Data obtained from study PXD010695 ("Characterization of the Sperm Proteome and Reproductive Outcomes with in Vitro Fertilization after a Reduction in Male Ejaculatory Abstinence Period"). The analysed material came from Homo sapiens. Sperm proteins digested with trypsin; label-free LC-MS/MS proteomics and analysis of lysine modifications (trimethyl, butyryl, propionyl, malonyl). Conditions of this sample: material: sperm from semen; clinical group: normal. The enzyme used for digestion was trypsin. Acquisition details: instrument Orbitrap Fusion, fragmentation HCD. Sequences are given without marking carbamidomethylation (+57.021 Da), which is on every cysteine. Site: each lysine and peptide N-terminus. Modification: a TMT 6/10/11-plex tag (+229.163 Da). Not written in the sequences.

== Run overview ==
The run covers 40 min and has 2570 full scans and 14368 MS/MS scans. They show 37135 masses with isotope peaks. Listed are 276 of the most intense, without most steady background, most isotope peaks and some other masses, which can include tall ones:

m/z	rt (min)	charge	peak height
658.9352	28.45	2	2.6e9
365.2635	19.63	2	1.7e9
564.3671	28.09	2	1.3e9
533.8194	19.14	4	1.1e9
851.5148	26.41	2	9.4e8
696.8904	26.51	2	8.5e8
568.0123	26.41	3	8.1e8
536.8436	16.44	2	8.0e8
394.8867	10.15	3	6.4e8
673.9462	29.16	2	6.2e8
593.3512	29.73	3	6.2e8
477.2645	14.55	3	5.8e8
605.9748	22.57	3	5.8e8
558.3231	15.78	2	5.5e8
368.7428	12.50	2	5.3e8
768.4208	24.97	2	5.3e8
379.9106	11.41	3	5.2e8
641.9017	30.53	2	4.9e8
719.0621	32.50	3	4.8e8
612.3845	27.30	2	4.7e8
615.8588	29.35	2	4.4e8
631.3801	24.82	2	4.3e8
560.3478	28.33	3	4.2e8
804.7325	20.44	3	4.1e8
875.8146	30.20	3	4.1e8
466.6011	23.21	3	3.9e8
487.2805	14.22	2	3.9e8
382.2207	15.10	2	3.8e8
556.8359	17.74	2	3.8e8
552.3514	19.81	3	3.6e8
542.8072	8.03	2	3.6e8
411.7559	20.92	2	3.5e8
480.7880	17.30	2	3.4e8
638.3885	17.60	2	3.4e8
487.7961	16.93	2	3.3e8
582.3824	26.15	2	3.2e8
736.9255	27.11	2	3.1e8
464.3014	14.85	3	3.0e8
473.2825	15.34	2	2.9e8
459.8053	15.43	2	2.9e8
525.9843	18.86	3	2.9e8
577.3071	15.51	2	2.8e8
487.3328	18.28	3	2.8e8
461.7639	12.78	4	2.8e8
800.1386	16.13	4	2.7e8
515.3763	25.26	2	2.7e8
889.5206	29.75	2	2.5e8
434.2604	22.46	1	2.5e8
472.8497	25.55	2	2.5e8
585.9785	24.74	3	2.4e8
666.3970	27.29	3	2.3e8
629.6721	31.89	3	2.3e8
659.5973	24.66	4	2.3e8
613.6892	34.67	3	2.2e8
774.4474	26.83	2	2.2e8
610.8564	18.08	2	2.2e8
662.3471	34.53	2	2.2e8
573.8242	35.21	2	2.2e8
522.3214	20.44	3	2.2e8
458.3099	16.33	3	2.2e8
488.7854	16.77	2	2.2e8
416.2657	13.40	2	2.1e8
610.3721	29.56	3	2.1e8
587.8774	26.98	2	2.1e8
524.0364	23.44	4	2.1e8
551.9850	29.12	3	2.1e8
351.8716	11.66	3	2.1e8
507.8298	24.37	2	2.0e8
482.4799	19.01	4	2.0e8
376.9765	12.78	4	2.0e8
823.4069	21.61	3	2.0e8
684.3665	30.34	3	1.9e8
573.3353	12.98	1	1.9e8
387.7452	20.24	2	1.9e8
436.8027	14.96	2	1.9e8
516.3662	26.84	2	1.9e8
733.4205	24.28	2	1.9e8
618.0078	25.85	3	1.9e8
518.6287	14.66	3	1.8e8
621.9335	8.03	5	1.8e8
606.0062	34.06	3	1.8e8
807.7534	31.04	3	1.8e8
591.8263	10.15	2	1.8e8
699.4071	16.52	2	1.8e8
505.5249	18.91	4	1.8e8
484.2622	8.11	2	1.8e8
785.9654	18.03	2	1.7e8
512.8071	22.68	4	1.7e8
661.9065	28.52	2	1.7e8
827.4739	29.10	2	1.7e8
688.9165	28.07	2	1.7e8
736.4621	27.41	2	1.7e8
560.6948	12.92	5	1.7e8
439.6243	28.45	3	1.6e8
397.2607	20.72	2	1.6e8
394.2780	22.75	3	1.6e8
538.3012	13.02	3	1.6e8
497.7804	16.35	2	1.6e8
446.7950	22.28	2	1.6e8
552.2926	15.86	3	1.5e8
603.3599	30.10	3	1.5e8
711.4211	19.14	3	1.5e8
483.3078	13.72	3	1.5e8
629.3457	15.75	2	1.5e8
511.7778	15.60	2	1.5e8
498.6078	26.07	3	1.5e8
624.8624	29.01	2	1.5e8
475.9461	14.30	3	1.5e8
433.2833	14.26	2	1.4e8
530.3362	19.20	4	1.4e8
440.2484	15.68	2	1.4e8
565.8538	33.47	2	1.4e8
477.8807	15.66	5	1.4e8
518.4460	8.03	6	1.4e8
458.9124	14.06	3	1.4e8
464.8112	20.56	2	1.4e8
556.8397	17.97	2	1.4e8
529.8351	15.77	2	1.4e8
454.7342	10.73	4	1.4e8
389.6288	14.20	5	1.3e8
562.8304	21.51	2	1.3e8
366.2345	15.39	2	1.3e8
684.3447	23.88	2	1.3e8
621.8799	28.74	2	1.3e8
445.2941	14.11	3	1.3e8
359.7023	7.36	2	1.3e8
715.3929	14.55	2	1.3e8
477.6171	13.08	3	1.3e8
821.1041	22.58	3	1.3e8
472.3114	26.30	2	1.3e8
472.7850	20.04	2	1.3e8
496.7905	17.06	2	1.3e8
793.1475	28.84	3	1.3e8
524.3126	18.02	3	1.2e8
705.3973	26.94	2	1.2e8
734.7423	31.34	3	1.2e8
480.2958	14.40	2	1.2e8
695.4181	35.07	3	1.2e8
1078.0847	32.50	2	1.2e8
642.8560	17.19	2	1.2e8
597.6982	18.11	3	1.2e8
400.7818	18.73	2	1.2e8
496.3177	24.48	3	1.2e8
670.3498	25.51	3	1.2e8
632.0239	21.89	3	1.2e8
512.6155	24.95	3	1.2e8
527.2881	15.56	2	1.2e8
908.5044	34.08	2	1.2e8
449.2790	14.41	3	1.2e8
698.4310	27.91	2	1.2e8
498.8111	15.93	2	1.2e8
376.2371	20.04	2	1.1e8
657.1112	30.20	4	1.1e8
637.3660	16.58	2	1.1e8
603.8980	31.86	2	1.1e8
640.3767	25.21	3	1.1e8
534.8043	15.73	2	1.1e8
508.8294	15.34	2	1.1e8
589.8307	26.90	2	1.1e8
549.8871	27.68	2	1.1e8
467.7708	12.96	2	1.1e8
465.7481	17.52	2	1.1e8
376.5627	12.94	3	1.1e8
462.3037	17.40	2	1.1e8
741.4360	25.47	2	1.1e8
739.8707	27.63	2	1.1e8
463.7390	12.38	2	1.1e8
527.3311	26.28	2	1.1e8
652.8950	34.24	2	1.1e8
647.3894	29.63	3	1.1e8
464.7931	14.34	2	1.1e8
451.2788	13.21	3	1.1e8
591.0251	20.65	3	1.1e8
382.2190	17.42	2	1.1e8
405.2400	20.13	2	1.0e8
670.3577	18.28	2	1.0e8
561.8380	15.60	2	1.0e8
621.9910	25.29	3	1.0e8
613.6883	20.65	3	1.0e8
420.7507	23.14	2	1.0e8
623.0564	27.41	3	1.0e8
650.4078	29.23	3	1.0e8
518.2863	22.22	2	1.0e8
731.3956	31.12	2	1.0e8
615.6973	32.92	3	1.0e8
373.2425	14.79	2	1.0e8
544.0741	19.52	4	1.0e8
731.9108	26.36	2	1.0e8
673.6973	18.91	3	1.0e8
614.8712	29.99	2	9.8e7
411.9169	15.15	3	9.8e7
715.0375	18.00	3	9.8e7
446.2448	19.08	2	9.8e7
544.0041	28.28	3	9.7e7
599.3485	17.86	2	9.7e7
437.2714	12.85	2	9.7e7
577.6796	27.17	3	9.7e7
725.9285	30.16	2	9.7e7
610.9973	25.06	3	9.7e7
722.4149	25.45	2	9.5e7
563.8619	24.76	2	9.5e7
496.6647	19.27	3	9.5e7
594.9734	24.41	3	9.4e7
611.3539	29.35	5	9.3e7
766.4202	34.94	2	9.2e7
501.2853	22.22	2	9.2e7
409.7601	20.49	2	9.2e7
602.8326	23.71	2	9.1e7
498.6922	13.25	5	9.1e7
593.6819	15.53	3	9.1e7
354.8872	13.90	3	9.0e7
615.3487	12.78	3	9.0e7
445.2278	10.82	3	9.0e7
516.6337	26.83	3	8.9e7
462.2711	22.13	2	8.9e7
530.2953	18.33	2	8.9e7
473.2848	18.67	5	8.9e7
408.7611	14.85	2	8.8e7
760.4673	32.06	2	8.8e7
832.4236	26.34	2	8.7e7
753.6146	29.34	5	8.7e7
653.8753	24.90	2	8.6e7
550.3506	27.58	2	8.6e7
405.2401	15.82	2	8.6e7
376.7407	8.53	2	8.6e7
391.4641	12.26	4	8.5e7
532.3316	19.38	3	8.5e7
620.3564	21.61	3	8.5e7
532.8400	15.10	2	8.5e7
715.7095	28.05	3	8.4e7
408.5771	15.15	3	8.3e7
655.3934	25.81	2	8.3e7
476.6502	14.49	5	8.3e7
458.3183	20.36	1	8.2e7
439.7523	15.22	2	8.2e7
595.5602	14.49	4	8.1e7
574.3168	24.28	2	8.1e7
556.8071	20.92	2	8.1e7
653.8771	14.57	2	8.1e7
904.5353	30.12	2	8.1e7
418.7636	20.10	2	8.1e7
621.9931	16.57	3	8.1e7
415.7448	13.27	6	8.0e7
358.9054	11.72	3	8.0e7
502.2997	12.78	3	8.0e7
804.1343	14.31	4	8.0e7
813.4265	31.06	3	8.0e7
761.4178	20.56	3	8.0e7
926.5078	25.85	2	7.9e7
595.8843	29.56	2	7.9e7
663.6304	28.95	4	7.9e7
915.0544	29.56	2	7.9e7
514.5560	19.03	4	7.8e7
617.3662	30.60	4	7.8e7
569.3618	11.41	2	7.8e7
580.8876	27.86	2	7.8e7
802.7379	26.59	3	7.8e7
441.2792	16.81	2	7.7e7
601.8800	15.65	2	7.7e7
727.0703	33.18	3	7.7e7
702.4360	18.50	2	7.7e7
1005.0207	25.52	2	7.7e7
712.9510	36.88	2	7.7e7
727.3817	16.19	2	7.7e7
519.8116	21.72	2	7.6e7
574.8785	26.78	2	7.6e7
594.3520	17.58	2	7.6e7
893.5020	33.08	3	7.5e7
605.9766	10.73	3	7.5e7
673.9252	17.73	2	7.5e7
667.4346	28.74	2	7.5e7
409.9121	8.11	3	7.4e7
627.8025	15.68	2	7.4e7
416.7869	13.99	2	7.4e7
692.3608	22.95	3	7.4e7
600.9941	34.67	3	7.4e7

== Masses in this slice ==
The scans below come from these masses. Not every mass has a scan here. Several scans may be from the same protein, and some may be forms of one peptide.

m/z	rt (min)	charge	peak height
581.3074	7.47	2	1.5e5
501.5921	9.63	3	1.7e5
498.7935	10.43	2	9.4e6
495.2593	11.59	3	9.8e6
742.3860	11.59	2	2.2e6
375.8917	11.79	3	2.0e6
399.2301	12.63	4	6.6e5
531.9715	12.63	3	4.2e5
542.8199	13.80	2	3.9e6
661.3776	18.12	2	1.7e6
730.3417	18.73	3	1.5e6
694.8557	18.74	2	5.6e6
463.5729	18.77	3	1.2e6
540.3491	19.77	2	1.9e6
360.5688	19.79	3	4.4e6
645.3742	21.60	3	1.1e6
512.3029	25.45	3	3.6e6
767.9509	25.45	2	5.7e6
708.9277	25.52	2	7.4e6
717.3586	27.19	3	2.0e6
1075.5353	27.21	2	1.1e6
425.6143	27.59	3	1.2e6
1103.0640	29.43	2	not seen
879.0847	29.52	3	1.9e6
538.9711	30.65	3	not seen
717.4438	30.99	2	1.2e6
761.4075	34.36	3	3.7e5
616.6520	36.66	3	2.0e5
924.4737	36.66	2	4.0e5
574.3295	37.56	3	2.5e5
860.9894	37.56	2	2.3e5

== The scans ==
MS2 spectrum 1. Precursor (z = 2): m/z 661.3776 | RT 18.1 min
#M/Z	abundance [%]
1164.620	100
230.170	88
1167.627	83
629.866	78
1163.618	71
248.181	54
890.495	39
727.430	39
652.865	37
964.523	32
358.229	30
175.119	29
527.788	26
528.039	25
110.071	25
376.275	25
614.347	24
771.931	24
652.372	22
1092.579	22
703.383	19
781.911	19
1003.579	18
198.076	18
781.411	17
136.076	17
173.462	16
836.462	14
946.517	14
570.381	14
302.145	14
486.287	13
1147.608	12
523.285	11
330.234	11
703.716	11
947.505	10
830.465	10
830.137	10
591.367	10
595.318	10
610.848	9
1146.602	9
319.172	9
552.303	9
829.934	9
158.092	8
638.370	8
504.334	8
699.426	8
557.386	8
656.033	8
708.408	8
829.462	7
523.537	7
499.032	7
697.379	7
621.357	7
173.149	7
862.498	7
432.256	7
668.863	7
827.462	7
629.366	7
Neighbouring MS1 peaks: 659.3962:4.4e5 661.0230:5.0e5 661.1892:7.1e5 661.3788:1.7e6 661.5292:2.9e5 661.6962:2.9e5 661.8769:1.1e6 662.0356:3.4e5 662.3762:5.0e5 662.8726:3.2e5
Putative peptide: QQQLYIGSR, 99%
Protein: Semaphorin-3D (SEMA3D, O95025)
Annotated peaks: 230.17 intact tag | 890.50 b5 | 727.43 b4 | 652.87 p-17(2+) | 964.52 y8 | 358.23 b1 | 175.12 y1 | 614.35 b3 | 652.37 p-18(2+) | 1003.58 b6 | 136.08 imm Y | 836.46 y7 | 946.52 y8-18 | 302.15 y3-17 | 486.29 b2 | 330.23 a1 | 595.32 y5 | 319.17 y3 | 158.09 y1-17 | 708.41 y6 | 862.50 a5 | 432.26 y4

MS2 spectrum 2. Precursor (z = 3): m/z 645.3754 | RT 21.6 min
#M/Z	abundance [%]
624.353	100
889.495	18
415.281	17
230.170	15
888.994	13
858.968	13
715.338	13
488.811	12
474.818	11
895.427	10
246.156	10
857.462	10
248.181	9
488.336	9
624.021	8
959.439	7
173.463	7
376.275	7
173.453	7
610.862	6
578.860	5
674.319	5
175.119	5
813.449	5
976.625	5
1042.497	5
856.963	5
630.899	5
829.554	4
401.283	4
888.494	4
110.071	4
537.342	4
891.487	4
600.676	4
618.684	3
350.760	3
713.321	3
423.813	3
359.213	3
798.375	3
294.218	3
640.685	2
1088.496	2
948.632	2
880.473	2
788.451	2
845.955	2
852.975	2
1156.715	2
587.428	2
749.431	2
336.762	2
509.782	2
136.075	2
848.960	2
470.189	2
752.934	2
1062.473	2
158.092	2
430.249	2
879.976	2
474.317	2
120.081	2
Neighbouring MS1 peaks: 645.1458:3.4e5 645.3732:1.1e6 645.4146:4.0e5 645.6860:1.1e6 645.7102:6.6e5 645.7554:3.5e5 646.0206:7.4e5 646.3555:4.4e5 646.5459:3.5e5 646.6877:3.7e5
Putative peptide: EAEDVADEIKK, 90%
Protein: Sperm flagellar protein 2 (SPEF2, Q9C093)
Annotated peaks: 230.17 intact tag | 488.34 y4(2+) | 376.28 y1 | 674.32 b4 | 630.90 y7(2+) | 423.81 y3(2+) | 359.21 b1 | 1088.50 b8 | 788.45 y10(2+) | 752.93 y9(2+) | 430.25 b2

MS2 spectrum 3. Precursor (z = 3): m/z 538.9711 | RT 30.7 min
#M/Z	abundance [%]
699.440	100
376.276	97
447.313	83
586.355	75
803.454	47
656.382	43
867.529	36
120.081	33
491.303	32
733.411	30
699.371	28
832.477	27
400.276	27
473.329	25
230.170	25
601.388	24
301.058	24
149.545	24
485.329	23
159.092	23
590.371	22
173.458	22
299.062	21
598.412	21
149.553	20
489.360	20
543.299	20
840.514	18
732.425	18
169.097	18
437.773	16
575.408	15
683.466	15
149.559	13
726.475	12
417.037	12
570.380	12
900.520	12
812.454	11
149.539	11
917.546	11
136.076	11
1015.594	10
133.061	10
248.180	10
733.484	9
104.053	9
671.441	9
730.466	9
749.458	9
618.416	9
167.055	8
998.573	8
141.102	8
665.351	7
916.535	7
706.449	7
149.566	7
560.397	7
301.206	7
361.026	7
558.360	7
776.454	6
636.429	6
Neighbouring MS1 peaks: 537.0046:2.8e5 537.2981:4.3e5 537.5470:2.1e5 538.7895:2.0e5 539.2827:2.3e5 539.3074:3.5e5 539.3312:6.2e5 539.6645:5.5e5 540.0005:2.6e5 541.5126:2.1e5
Putative peptide: SPELFLCYK, 95%
Protein: DENN domain-containing protein 4C (DENND4C, Q5VZ89)
Annotated peaks: 376.28 y1 | 803.45 b5 | 656.38 b4 | 120.08 imm F | 699.37 y3 | 230.17 intact tag | 543.30 b3 | 812.45 y4 | 136.08 imm Y | 916.54 b6

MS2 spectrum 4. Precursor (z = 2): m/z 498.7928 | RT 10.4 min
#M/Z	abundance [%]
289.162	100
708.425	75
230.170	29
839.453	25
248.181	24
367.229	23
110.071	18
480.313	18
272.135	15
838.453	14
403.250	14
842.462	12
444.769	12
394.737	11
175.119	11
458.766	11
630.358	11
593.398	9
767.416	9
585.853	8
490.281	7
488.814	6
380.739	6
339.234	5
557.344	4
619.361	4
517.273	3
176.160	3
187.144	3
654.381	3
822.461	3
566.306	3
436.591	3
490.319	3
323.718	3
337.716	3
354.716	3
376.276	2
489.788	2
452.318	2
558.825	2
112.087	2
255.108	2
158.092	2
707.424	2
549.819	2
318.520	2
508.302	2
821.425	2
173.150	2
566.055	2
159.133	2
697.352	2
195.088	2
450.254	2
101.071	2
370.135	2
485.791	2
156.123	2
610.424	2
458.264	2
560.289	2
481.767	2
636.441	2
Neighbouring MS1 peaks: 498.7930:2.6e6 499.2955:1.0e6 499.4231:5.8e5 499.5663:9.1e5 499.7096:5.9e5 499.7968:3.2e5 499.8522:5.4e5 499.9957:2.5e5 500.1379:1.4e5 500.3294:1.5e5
Putative peptide: not identified

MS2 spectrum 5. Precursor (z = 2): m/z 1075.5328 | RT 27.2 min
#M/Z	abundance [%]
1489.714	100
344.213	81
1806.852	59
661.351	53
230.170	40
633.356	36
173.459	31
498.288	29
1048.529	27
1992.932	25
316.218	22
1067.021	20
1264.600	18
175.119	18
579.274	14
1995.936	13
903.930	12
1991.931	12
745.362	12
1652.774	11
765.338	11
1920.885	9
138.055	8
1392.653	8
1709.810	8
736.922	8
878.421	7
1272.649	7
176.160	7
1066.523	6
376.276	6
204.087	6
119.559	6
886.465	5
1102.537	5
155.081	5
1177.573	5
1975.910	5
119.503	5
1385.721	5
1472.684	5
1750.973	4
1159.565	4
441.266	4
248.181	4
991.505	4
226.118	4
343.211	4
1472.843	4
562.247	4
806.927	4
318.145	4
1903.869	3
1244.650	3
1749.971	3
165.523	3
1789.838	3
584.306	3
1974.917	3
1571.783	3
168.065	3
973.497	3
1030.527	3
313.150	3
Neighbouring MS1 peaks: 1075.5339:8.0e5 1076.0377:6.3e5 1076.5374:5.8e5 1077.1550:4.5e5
Putative peptide: NPGYPQSEGLLGECMIR, 99%
Protein: Endophilin-A2 (SH3GL1, Q99961)
Annotated peaks: 1489.71 y13 | 344.21 b1 | 1806.85 y16 | 661.35 b4 | 230.17 intact tag | 633.36 a4 | 498.29 b3 | 1048.53 y9 | 316.22 a1 | 1067.02 p-17(2+) | 1264.60 y11 | 175.12 y1 | 579.27 y4 | 903.93 y16(2+) | 745.36 y13(2+) | 1652.77 y14 | 765.34 y6 | 1392.65 y12 | 1709.81 y15 | 878.42 y7 | 1272.65 b10 | 1066.52 p-18(2+) | 886.47 b6 | 1102.54 b8 | 155.08 int PG | 1177.57 y10 | 1385.72 b11 | 1472.68 y13-17 | 1159.57 b9 | 441.27 b2 | 991.51 y8 | 226.12 int PQ | 562.25 y4-17 | 318.15 int PGY | 1244.65 a10 | 1789.84 y16-17 | 1571.78 b13 | 973.50 b7 | 1030.53 y9-18 | 313.15 int PQS

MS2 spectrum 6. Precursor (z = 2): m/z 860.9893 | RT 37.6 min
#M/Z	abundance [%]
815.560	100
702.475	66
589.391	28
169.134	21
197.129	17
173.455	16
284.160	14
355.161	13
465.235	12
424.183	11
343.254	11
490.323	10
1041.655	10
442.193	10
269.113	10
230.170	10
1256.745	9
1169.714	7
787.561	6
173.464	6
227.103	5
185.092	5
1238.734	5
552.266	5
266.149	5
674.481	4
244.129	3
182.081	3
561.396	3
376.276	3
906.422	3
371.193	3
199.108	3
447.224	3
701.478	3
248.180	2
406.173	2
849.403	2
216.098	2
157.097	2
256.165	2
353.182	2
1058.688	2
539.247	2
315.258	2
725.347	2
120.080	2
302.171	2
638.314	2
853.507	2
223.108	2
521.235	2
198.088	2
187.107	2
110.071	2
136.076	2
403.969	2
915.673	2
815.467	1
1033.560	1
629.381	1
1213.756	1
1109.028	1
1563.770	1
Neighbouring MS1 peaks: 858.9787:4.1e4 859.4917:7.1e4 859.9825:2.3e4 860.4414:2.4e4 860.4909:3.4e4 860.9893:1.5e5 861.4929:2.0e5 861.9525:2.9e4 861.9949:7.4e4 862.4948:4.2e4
Putative peptide: LFVLLPEQSPVSY, 99%
Protein: Ubiquitin carboxyl-terminal hydrolase 47 (USP47, Q96K76)
Annotated peaks: 815.56 b5 | 702.48 b4 | 589.39 b3 | 169.13 int PV-28 | 197.13 int PV | 284.16 int SPV | 355.16 int PEQ | 465.24 y4 | 343.25 b1 | 490.32 b2 | 1041.66 b7 | 442.19 int PEQS | 269.11 y2 | 230.17 intact tag | 1256.75 b9 | 1169.71 b8 | 787.56 a5 | 227.10 int PE | 185.09 int SP | 1238.73 b9-18 | 552.27 y5 | 266.15 int SPV-18 | 674.48 a4 | 182.08 y1 | 561.40 a3 | 906.42 y8 | 371.19 int SPVS | 199.11 int PE-28 | 447.22 y4-18 | 216.10 int QS | 157.10 int SP-28 | 539.25 int PEQSP | 315.26 a1 | 120.08 imm F | 638.31 int PEQSPV | 198.09 int QS-18 | 187.11 int VS | 136.08 imm Y

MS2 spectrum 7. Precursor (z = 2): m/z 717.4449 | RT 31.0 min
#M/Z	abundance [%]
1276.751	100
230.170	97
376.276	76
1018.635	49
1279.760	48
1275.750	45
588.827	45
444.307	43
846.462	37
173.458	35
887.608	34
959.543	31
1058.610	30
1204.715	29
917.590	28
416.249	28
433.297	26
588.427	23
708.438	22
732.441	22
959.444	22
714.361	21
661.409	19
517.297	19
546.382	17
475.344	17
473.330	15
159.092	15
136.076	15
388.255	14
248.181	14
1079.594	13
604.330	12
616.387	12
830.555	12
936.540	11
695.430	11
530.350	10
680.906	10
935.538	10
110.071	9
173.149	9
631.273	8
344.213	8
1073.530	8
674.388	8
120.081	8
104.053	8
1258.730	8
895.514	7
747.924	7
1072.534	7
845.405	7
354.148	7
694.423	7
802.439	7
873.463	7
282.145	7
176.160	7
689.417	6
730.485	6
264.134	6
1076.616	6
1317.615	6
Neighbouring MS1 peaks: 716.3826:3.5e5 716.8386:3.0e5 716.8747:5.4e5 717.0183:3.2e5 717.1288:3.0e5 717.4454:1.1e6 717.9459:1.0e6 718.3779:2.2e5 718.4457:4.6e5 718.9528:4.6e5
Putative peptide: WTSLELVK, 99%
Protein: E3 ubiquitin-protein ligase MYCBP2 (MYCBP2, O75592)
Annotated peaks: 230.17 intact tag | 376.28 y1 | 1018.64 y7 | 846.46 b5 | 959.54 b6 | 1058.61 b7 | 917.59 y6 | 416.25 b1 | 588.43 y3 | 708.44 p-18(2+) | 517.30 b2 | 475.34 y2 | 159.09 imm W | 388.26 a1 | 604.33 b3 | 830.56 y5

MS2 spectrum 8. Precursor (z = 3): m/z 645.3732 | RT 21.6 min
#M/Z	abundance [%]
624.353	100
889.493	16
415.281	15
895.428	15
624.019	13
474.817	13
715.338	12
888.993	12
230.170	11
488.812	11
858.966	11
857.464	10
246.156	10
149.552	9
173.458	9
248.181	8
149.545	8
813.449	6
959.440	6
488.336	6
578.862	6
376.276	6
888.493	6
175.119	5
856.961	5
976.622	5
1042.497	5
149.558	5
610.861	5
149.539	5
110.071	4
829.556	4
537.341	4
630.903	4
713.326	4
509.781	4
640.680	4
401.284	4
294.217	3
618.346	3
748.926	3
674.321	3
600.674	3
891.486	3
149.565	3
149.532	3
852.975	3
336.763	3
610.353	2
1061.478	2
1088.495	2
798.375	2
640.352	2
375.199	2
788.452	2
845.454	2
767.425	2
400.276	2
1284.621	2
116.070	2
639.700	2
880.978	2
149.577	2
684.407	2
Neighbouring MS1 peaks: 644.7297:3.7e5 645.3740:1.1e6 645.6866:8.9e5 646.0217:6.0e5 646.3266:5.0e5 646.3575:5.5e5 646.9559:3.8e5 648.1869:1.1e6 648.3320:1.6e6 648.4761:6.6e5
Same precursor as scan 2 and at about the same time. Recurring here: scan 2's b4, b8, y1, y4(2+), y7(2+) and y10(2+).
Putative peptide: EAEDVADEIKK, 90%
Protein: Sperm flagellar protein 2 (SPEF2, Q9C093)
Annotated peaks: 230.17 intact tag | 959.44 b7 | 488.34 y4(2+) | 376.28 y1 | 537.34 y5-17(2+) | 630.90 y7(2+) | 674.32 b4 | 1088.50 b8 | 788.45 y10(2+) | 639.70 p-17(3+)

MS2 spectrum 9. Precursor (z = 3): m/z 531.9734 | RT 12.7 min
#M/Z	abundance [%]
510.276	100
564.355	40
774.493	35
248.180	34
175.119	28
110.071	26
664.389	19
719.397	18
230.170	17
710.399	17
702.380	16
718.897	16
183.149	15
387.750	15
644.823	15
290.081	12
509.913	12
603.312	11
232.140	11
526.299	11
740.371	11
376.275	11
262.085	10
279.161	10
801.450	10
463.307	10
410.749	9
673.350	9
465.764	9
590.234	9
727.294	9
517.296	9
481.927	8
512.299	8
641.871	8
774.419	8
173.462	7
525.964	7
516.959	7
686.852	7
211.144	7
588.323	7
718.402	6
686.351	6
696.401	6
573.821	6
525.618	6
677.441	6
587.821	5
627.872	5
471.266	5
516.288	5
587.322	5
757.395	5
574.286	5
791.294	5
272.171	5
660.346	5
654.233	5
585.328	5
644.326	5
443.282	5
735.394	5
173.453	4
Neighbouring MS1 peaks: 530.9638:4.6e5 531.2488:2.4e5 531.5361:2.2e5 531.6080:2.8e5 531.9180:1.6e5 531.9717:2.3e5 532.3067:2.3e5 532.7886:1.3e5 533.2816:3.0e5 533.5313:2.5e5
Putative peptide: LSTQDRPAAIHR, 90%
Protein: Protein cordon-bleu (COBL, O75128)
Annotated peaks: 175.12 y1 | 110.07 imm H | 664.39 y6 | 230.17 intact tag | 710.40 b11(2+) | 526.30 p-17(3+) | 410.75 y7(2+) | 465.76 b6(2+) | 641.87 b10(2+) | 774.42 b5 | 525.96 p-18(3+) | 757.40 b5-17 | 585.33 b9(2+)

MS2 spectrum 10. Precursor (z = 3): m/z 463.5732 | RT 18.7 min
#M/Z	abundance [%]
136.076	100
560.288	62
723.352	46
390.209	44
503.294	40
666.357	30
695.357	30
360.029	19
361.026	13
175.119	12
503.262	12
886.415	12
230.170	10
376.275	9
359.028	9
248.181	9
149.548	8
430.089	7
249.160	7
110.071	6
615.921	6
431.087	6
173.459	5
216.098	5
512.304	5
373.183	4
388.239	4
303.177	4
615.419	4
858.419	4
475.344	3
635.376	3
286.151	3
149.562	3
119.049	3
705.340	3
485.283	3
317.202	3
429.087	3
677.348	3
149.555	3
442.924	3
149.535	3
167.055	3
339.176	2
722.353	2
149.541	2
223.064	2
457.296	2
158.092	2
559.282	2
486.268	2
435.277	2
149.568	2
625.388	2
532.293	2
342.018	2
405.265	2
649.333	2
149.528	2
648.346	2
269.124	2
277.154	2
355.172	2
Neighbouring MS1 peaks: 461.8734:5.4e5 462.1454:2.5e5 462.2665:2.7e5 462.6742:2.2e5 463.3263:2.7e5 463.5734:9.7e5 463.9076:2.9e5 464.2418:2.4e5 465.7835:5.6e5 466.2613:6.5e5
Putative peptide: SAN(deam)GYYLSQR, 99%
Protein: Fascin-3 (FSCN3, Q9NQT6)
Annotated peaks: 136.08 imm Y | 560.29 b4 | 723.35 b5 | 390.21 y3 | 503.29 y4 | 666.36 y5 | 695.36 a5 | 175.12 y1 | 503.26 b3 | 886.42 b6 | 230.17 intact tag | 249.16 int YL-28 | 216.10 int SQ | 373.18 y3-17 | 388.24 b2 | 303.18 y2 | 858.42 a6 | 286.15 y2-17 | 705.34 b5-18 | 485.28 y4-18 | 317.20 b1 | 158.09 y1-17 | 486.27 y4-17 | 532.29 a4 | 649.33 y5-17 | 648.35 y5-18 | 277.15 int YL

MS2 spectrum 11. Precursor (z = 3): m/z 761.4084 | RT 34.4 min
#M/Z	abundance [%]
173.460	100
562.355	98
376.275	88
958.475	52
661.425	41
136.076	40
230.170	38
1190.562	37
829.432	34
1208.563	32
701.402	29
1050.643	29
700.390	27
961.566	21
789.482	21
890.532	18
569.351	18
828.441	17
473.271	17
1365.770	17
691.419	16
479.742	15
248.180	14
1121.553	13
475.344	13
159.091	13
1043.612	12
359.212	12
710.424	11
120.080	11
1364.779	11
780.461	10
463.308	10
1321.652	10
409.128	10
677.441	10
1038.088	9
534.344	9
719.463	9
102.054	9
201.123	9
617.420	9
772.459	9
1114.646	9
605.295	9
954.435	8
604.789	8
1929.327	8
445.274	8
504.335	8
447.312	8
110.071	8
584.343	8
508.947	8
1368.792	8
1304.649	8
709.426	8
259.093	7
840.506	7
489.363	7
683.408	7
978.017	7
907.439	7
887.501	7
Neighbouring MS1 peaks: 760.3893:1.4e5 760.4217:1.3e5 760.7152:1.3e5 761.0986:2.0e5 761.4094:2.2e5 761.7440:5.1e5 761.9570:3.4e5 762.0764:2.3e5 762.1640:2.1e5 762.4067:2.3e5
Putative peptide: EPLMEEYSIATQVWK, 99%
Protein: AMP deaminase 2 (AMPD2, Q01433)
Annotated peaks: 562.36 y2 | 376.28 y1 | 958.48 b6 | 661.43 y3 | 136.08 imm Y | 230.17 intact tag | 1190.56 b8-18 | 829.43 b5 | 1208.56 b8 | 700.39 b4 | 961.57 y6 | 789.48 y4 | 890.53 y5 | 569.35 b3 | 159.09 imm W | 359.21 b1 | 1321.65 b9 | 102.05 imm E | 201.12 int SI | 772.46 y4-17 | 259.09 int EE

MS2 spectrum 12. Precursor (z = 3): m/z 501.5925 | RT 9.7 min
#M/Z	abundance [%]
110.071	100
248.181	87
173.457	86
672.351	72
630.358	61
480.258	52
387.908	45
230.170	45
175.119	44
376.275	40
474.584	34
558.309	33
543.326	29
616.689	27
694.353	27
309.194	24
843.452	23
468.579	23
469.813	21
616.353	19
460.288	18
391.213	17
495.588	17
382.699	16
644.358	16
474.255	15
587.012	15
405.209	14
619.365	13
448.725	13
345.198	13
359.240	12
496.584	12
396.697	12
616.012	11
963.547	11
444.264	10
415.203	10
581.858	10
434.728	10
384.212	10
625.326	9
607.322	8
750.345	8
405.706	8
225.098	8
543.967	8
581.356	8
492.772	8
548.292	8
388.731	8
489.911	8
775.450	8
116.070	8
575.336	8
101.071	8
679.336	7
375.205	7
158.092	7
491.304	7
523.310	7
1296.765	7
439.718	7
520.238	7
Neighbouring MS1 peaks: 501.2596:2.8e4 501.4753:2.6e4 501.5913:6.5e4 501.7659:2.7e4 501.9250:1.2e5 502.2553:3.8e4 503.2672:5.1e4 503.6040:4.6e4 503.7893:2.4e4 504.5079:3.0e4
Putative peptide: DVNNHSM(ox)TAIR, 99%
Protein: E3 ubiquitin-protein ligase MYCBP2 (MYCBP2, O75592)
Annotated peaks: 110.07 imm H | 672.35 b4 | 630.36 y6-64 | 480.26 p-64(3+) | 230.17 intact tag | 175.12 y1 | 558.31 b3 | 543.33 y5-64 | 694.35 y6 | 460.29 y4 | 495.59 p-18(3+) | 644.36 a4 | 405.21 b5(2+) | 448.73 b6(2+) | 345.20 b1 | 359.24 y3 | 396.70 b5-17(2+) | 444.26 b2 | 607.32 y5 | 158.09 y1-17 | 439.72 b6-18(2+)

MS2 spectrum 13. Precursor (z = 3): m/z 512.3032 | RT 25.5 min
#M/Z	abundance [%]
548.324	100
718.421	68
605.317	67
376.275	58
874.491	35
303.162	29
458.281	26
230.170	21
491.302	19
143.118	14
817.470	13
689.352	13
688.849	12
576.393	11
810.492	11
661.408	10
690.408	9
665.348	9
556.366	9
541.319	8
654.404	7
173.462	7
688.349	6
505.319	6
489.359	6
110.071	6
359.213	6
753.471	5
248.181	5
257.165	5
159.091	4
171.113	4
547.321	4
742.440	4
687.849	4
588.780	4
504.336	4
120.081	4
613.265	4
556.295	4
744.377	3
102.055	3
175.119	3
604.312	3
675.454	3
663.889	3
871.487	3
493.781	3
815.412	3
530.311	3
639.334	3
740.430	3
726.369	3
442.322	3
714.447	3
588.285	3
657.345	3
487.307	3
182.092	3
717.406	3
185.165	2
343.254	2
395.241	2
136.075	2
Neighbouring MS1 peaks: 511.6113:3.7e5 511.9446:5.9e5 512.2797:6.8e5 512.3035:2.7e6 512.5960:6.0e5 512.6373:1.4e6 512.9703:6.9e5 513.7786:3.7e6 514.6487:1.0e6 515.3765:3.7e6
Putative peptide: EVM(ox)LVGIGDK, 99%
Protein: ATP synthase F(1) complex subunit gamma, mitochondrial (ATP5F1C, P36542)
Annotated peaks: 548.32 y3 | 605.32 b3 | 376.28 y1 | 874.49 b6 | 458.28 b2 | 230.17 intact tag | 491.30 y2 | 143.12 int GI-28 | 817.47 b5 | 810.49 b6-64 | 661.41 y4 | 541.32 b3-64 | 654.40 b4-64 | 359.21 b1 | 753.47 b5-64 | 171.11 int GI | 102.06 imm E | 530.31 y3-18
Probable second peptide in the scan: IVGGWECEK (3+, m/z 512.62): 442.32 b2 | 505.32 y2 | 556.37 b4 | 665.35 y3 | 742.44 b5 | 871.49 b6

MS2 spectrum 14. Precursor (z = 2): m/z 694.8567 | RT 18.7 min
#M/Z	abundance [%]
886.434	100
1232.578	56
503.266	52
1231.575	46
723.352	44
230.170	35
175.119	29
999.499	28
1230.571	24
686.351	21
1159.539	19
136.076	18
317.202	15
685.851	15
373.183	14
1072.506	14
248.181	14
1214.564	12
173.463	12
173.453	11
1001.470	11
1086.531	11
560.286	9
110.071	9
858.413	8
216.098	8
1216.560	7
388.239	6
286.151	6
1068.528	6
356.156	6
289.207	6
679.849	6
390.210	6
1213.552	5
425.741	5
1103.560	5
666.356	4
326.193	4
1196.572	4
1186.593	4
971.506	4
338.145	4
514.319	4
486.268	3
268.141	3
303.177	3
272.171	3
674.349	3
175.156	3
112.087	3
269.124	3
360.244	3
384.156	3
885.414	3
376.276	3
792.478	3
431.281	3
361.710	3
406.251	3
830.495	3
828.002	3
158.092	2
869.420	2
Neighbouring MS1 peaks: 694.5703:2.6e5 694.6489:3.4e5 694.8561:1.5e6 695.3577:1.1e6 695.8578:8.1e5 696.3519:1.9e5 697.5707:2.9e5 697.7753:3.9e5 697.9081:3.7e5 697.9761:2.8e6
Same neutral mass as scan 10, at another charge and at about the same time. The peaks in common include scan 10's b2, b3, b4, b5, y1, y2, y3 and y5.
Putative peptide: SAN(deam)GYYLSQR, 99%
Protein: Fascin-3 (FSCN3, Q9NQT6)
Annotated peaks: 886.43 y7 | 503.27 b3 | 723.35 b5 | 230.17 intact tag | 175.12 y1 | 999.50 b7 | 686.35 p-18(2+) isotope | 136.08 imm Y | 317.20 b1 | 685.85 p-18(2+) | 373.18 y3-17 | 1072.51 y9 | 1001.47 y8 | 1086.53 b8 | 560.29 b4 | 216.10 int SQ | 388.24 b2 | 286.15 y2-17 | 1068.53 b8-18 | 289.21 a1 | 390.21 y3 | 666.36 y5 | 1196.57 b9-18 | 971.51 a7 | 486.27 y4-17 | 303.18 y2 | 112.09 imm R-17 | 360.24 a2 | 384.16 int GYY | 158.09 y1-17 | 869.42 y7-17

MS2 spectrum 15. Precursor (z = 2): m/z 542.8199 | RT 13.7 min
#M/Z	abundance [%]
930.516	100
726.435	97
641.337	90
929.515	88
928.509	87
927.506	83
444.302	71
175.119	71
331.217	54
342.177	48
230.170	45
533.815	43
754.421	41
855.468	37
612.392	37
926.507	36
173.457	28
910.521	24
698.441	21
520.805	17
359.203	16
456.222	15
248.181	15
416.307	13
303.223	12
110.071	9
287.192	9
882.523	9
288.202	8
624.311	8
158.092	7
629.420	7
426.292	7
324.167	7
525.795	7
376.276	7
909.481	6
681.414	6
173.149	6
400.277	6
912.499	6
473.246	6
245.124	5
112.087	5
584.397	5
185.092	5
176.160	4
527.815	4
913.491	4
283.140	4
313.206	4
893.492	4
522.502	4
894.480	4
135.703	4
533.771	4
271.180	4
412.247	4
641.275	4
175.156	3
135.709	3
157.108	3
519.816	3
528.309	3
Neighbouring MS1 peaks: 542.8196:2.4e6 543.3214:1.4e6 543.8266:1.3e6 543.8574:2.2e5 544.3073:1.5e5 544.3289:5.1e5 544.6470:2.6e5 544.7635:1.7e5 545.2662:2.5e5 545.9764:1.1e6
Putative peptide: TLPANPSR, 99%
Protein: Sperm flagellar protein 2 (SPEF2, Q9C093)
Annotated peaks: 726.44 b5 | 641.34 y6 | 444.30 b2 | 175.12 y1 | 331.22 b1 | 342.18 y3-17 | 230.17 intact tag | 533.82 p-18(2+) | 754.42 y7 | 612.39 b4 | 910.52 b7 | 698.44 a5 | 359.20 y3 | 456.22 y4-17 | 416.31 a2 | 303.22 a1 | 882.52 a7 | 624.31 y6-17 | 158.09 y1-17 | 426.29 b2-18 | 473.25 y4 | 245.12 y2-17 | 112.09 imm R-17 | 584.40 a4 | 185.09 int PS | 283.14 int PAN | 893.49 b7-17 | 157.11 y1-18

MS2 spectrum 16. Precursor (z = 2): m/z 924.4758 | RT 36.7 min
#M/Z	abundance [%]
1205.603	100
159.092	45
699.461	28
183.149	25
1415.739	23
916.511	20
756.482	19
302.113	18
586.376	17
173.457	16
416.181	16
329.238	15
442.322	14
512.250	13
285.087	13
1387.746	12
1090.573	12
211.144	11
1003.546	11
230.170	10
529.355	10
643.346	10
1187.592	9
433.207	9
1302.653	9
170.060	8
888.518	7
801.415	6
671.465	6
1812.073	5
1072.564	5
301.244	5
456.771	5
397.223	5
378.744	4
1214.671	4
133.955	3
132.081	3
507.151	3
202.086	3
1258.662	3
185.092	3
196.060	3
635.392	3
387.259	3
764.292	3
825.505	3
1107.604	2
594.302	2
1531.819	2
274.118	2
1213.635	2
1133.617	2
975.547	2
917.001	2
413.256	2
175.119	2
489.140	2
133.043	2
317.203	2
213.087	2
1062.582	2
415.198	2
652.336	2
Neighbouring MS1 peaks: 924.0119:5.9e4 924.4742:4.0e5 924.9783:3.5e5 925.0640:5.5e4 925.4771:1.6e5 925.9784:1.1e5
Putative peptide: VISGLGCSSDPIWDL, 99%
Protein: Spermatogenesis-associated protein 31E1 (SPATA31E1, Q6ZUB1)
Annotated peaks: 1205.60 b10 | 159.09 imm W | 699.46 b5 | 183.15 int PI-28 | 1415.74 b12 | 916.51 b7 | 756.48 b6 | 302.11 int WD | 586.38 b4 | 329.24 b1 | 442.32 b2 | 512.25 int DPIW | 1387.75 a12 | 1090.57 b9 | 211.14 int PI | 1003.55 b8 | 230.17 intact tag | 529.36 b3 | 643.35 y5 | 1187.59 b10-18 | 433.21 y3 | 1302.65 b11 | 888.52 a7 | 671.47 a5 | 1072.56 b9-18 | 301.24 a1 | 397.22 int PIW | 185.09 int DP-28 | 274.12 int WD-28 | 975.55 a8 | 133.04 imm C(cam) | 213.09 int DP | 1062.58 a9 | 415.20 y3-18

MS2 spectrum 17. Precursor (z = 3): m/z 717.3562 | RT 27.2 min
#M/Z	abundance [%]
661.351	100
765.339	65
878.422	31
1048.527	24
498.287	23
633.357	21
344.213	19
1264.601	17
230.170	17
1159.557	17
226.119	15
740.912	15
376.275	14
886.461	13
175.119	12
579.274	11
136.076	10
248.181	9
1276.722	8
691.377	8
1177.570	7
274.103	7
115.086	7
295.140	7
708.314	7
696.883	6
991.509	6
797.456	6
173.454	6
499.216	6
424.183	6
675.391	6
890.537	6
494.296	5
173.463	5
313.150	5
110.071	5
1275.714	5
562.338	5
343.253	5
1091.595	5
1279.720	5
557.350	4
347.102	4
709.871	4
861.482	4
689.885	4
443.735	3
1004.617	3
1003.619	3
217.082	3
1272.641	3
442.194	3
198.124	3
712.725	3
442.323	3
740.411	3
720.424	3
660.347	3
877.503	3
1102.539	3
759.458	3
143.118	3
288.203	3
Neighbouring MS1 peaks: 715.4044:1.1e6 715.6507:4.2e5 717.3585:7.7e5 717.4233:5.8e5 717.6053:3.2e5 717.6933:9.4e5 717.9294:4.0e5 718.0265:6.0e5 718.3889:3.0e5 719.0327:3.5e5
The same neutral mass as scan 5, in a different charge state and at about the same time. Shared peaks include scan 5's y1, y4, y6, y7, y8, y9, y10 and y11.
Putative peptide: NPGYPQSEGLLGECMIR, 99%
Protein: Endophilin-A2 (SH3GL1, Q99961)
Annotated peaks: 661.35 b4 | 765.34 y6 | 878.42 y7 | 1048.53 y9 | 498.29 b3 | 633.36 a4 | 344.21 b1 | 1264.60 y11 | 230.17 intact tag | 1159.56 b9 | 226.12 int PQ | 886.46 b6 | 175.12 y1 | 579.27 y4 | 136.08 imm Y | 1177.57 y10 | 274.10 int SEG | 295.14 int PQS-18 | 708.31 y5 | 991.51 y8 | 499.22 int PQSEG | 313.15 int PQS | 347.10 int GEC | 217.08 int SE | 1272.64 b10 | 442.19 int PQSE | 198.12 int PQ-28 | 1102.54 b8 | 288.20 y2

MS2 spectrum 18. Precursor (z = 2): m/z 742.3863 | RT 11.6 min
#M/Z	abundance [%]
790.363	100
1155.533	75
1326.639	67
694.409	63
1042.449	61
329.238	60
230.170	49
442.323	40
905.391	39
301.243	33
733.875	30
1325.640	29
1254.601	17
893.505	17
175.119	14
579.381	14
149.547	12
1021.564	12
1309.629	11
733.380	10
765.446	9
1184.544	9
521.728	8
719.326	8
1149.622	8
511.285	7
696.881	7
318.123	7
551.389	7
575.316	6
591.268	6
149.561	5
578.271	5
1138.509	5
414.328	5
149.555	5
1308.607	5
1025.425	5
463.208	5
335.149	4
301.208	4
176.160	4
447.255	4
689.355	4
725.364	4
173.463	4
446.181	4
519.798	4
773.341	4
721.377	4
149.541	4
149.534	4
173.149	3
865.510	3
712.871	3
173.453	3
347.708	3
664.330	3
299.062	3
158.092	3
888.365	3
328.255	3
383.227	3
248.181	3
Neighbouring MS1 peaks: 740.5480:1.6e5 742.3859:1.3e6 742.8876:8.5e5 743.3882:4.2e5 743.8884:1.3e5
Putative peptide: VLHDAQQQCR, 99%
Protein: 2-hydroxyacyl-CoA lyase 2 (ILVBL, A1L0T0)
Annotated peaks: 790.36 y6 | 1155.53 y9 | 694.41 b4 | 1042.45 y8 | 329.24 b1 | 230.17 intact tag | 442.32 b2 | 905.39 y7 | 301.24 a1 | 733.88 p-17(2+) | 893.51 b6 | 175.12 y1 | 579.38 b3 | 1021.56 b7 | 733.38 p-18(2+) | 765.45 b5 | 521.73 y8(2+) | 719.33 y5 | 1149.62 b8 | 511.29 b7(2+) | 318.12 y2-17 | 551.39 a3 | 575.32 b8(2+) | 591.27 y4 | 578.27 y9(2+) | 1138.51 y9-17 | 414.33 a2 | 1025.43 y8-17 | 463.21 y3 | 335.15 y2 | 447.26 b6(2+) | 446.18 y3-17 | 773.34 y6-17 | 865.51 a6 | 158.09 y1-17 | 888.37 y7-17 | 383.23 b5(2+)

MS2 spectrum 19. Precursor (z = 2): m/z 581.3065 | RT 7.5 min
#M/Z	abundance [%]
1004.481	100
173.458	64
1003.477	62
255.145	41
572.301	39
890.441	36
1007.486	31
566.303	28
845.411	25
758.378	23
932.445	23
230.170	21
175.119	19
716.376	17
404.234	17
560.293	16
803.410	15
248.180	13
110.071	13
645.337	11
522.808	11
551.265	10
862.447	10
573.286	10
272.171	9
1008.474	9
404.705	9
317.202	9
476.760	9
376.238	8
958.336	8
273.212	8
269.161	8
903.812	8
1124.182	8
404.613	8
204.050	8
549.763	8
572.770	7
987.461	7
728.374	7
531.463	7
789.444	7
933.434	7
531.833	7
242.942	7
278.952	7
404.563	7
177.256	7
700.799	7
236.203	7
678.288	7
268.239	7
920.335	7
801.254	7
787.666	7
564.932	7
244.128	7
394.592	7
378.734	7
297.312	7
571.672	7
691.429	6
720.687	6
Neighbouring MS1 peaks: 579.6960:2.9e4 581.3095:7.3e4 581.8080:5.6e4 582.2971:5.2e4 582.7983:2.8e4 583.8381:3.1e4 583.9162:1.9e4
Putative peptide: SSPSGASSPR, 99%
Protein: E3 ubiquitin-protein ligase MYCBP2 (MYCBP2, O75592)
Annotated peaks: 255.15 y2-17 | 572.30 p-18(2+) | 890.44 b8 | 845.41 y9 | 758.38 y8 | 230.17 intact tag | 175.12 y1 | 716.38 b6 | 404.23 b2 | 803.41 b7 | 645.34 b5 | 862.45 a8 | 272.17 y2 | 317.20 b1 | 376.24 a2

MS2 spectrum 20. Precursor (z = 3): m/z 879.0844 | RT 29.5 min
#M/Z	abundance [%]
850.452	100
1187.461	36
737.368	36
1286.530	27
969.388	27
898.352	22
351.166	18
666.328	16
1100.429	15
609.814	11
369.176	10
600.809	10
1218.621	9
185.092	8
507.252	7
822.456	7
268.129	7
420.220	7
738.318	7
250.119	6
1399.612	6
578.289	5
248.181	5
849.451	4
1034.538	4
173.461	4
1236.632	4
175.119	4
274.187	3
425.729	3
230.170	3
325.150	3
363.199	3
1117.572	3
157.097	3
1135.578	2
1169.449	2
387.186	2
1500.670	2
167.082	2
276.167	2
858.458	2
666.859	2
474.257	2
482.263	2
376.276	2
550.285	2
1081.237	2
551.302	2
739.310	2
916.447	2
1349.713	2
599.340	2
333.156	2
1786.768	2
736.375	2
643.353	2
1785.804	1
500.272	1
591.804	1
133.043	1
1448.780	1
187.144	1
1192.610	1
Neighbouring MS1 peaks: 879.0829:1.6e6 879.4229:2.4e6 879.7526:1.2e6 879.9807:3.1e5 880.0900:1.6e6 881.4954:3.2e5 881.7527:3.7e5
Putative peptide: SAYDALPSTTIVSMACCASGSTR, 99%
Protein: Glycogen debranching enzyme (AGL, P35573)
Annotated peaks: 850.45 b6 | 1187.46 y11 | 737.37 b5 | 1286.53 y12 | 969.39 y9 | 898.35 y8 | 666.33 b4 | 1100.43 y10 | 1218.62 b10-18 | 185.09 int PS | 507.25 y5 | 822.46 a6 | 420.22 y4 | 738.32 y7 | 1399.61 y13 | 578.29 y6 | 1034.54 b8 | 1236.63 b10 | 175.12 y1 | 230.17 intact tag | 363.20 y3 | 1117.57 b9-18 | 157.10 int PS-28 | 1135.58 b9 | 1169.45 y11-18 | 387.19 int PSTT | 1500.67 y14 | 167.08 int PS-18 | 276.17 y2 | 551.30 b3 | 1349.71 b11 | 599.34 int PSTTIV | 1785.80 y17 | 500.27 int PSTTI | 133.04 imm C(cam) | 1448.78 b12

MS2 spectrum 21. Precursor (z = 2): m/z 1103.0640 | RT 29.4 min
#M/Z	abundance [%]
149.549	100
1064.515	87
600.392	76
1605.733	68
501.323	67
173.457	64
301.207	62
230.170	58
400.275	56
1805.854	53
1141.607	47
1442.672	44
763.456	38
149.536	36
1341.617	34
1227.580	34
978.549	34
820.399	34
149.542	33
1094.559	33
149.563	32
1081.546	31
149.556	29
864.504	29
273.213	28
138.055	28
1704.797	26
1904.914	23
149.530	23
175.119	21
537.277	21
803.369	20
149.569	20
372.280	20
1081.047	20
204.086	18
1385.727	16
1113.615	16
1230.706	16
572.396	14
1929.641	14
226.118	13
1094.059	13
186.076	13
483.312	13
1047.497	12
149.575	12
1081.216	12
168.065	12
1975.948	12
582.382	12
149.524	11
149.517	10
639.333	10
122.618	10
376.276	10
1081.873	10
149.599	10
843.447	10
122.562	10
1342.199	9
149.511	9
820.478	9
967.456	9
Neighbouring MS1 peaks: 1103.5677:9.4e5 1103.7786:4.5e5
Putative peptide: AVTVYTNYPFPGETFNR, 99%
Protein: Glycogen debranching enzyme (AGL, P35573)
Annotated peaks: 1064.52 y9 | 600.39 b4 | 1605.73 y13 | 501.32 b3 | 301.21 b1 | 230.17 intact tag | 400.28 b2 | 1805.85 y15 | 1141.61 b8 | 1442.67 y12 | 763.46 b5 | 1341.62 y11 | 1227.58 y10 | 978.55 b7 | 820.40 y7 | 1094.56 p-18(2+) isotope | 864.50 b6 | 273.21 a1 | 1704.80 y14 | 1904.91 y16 | 175.12 y1 | 537.28 y4 | 803.37 y13(2+) | 372.28 a2 | 1385.73 b10 | 1113.62 a8 | 572.40 a4 | 1094.06 p-18(2+) | 483.31 b3-18 | 1047.50 y9-17 | 582.38 b4-18 | 967.46 y8

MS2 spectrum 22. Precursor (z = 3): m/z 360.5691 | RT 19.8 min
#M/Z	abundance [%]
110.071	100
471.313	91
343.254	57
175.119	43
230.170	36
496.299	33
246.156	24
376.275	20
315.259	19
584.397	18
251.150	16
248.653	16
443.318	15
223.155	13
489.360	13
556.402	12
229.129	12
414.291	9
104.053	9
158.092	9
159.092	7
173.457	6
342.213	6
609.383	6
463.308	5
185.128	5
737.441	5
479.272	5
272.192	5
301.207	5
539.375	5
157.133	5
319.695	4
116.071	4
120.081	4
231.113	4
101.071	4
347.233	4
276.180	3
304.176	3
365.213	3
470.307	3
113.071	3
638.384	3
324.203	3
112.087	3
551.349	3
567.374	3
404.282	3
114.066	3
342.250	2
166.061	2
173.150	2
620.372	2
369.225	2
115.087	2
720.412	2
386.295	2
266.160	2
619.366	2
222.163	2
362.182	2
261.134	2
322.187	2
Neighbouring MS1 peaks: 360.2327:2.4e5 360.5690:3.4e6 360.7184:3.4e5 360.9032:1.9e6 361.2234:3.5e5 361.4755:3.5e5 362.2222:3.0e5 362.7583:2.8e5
Putative peptide: LQIHLAR, 95%
Protein: Spermatogenesis-associated protein 31E1 (SPATA31E1, Q6ZUB1) (or a close relative)
Annotated peaks: 110.07 imm H | 471.31 b2 | 343.25 b1 | 175.12 y1 | 230.17 intact tag | 496.30 y4 | 246.16 y2 | 315.26 a1 | 584.40 b3 | 251.15 int IH | 248.65 y4(2+) | 443.32 a2 | 223.16 int IH-28 | 556.40 a3 | 229.13 y2-17 | 158.09 y1-17 | 342.21 y3-17 | 609.38 y5 | 185.13 int LA | 737.44 y6 | 479.27 y4-17 | 157.13 int LA-28 | 101.07 imm Q | 112.09 imm R-17 | 567.37 b3-17 | 369.23 y6(2+) | 720.41 y6-17 | 322.19 int HLA

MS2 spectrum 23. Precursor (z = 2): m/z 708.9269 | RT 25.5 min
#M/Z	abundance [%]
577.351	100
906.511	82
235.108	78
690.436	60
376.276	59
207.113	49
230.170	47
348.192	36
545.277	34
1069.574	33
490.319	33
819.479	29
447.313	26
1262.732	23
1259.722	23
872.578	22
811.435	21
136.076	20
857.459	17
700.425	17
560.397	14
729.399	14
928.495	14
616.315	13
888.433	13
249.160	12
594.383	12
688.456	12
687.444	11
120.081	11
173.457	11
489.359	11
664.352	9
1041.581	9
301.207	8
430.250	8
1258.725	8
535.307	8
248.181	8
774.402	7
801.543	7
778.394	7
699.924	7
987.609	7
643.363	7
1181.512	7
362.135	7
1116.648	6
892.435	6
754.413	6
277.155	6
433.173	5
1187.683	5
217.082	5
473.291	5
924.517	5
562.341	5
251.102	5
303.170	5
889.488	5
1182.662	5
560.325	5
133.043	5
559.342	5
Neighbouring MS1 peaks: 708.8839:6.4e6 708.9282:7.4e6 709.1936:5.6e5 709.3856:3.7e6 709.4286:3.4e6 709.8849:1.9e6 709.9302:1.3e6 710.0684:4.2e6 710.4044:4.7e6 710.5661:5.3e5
Putative peptide: AEDALQALK, 99%
Protein: Spermatogenesis-associated protein 31E1 (SPATA31E1, Q6ZUB1)
Annotated peaks: 376.28 y1 | 230.17 intact tag | 545.28 b3 | 872.58 y6 | 857.46 b6 | 560.40 y3 | 729.40 b5 | 928.50 b7 | 616.32 b4 | 688.46 y4 | 489.36 y2 | 1041.58 b8 | 301.21 b1 | 430.25 b2 | 801.54 y5 | 699.92 p-18(2+) | 987.61 y7 | 1116.65 y8

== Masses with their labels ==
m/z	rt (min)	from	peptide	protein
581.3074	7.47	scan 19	SSPSGASSPR	MYCBP2
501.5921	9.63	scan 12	DVNNHSM(ox)TAIR	MYCBP2
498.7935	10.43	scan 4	unknown	-
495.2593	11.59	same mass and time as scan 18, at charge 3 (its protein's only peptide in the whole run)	VLHDAQQQCR	ILVBL (rests on one peptide)
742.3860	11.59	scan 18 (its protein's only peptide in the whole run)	VLHDAQQQCR	ILVBL (rests on one peptide)
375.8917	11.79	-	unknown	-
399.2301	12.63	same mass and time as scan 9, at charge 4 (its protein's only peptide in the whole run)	LSTQDRPAAIHR	COBL (rests on one peptide)
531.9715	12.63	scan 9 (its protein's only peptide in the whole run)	LSTQDRPAAIHR	COBL (rests on one peptide)
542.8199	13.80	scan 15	TLPANPSR	SPEF2
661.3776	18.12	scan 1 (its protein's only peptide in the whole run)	QQQLYIGSR	SEMA3D (rests on one peptide)
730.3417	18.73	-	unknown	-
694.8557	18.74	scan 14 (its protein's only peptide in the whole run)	SAN(deam)GYYLSQR	FSCN3 (rests on one peptide)
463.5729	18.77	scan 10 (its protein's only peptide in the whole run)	SAN(deam)GYYLSQR	FSCN3 (rests on one peptide)
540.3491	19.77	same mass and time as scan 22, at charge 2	LQIHLAR	SPATA31E1 (or a close relative)
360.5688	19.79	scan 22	LQIHLAR	SPATA31E1 (or a close relative)
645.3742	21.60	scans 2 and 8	EAEDVADEIKK	SPEF2
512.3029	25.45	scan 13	EVM(ox)LVGIGDK	ATP5F1C
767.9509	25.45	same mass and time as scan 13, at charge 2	EVM(ox)LVGIGDK	ATP5F1C
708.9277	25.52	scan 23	AEDALQALK	SPATA31E1
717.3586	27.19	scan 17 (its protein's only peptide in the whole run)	NPGYPQSEGLLGECMIR	SH3GL1 (rests on one peptide)
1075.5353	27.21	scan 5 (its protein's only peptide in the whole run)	NPGYPQSEGLLGECMIR	SH3GL1 (rests on one peptide)
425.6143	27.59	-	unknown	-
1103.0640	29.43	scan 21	AVTVYTNYPFPGETFNR	AGL
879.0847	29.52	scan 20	SAYDALPSTTIVSMACCASGSTR	AGL
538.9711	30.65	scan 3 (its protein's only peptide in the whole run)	SPELFLCYK	DENND4C (rests on one peptide)
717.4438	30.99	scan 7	WTSLELVK	MYCBP2
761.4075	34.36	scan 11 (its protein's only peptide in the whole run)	EPLMEEYSIATQVWK	AMPD2 (rests on one peptide)
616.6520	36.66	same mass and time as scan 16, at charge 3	VISGLGCSSDPIWDL	SPATA31E1
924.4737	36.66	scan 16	VISGLGCSSDPIWDL	SPATA31E1
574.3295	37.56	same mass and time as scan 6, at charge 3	LFVLLPEQSPVSY	USP47
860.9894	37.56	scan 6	LFVLLPEQSPVSY	USP47

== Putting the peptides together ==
- Scans 2, 8 and 15: 2 peptides of Sperm flagellar protein 2 (SPEF2, Q9C093). These scans cover residues 240-250 and 480-487 of its 1822 residues.
- Scans 7, 12 and 19: 3 peptides of E3 ubiquitin-protein ligase MYCBP2 (MYCBP2, O75592). These scans cover residues 427-437, 1793-1800 and 2832-2841 of its 4678 residues.
- Scans 16, 22 and 23: 3 peptides of Spermatogenesis-associated protein 31E1 (SPATA31E1, Q6ZUB1). These scans cover residues 292-306, 765-771 and 1029-1037 of its 1445 residues. 1 of the peptides could also come from a close relative.
- Scans 20 and 21: 2 peptides of Glycogen debranching enzyme (AGL, P35573). These scans cover residues 43-59 and 636-658 of its 1532 residues.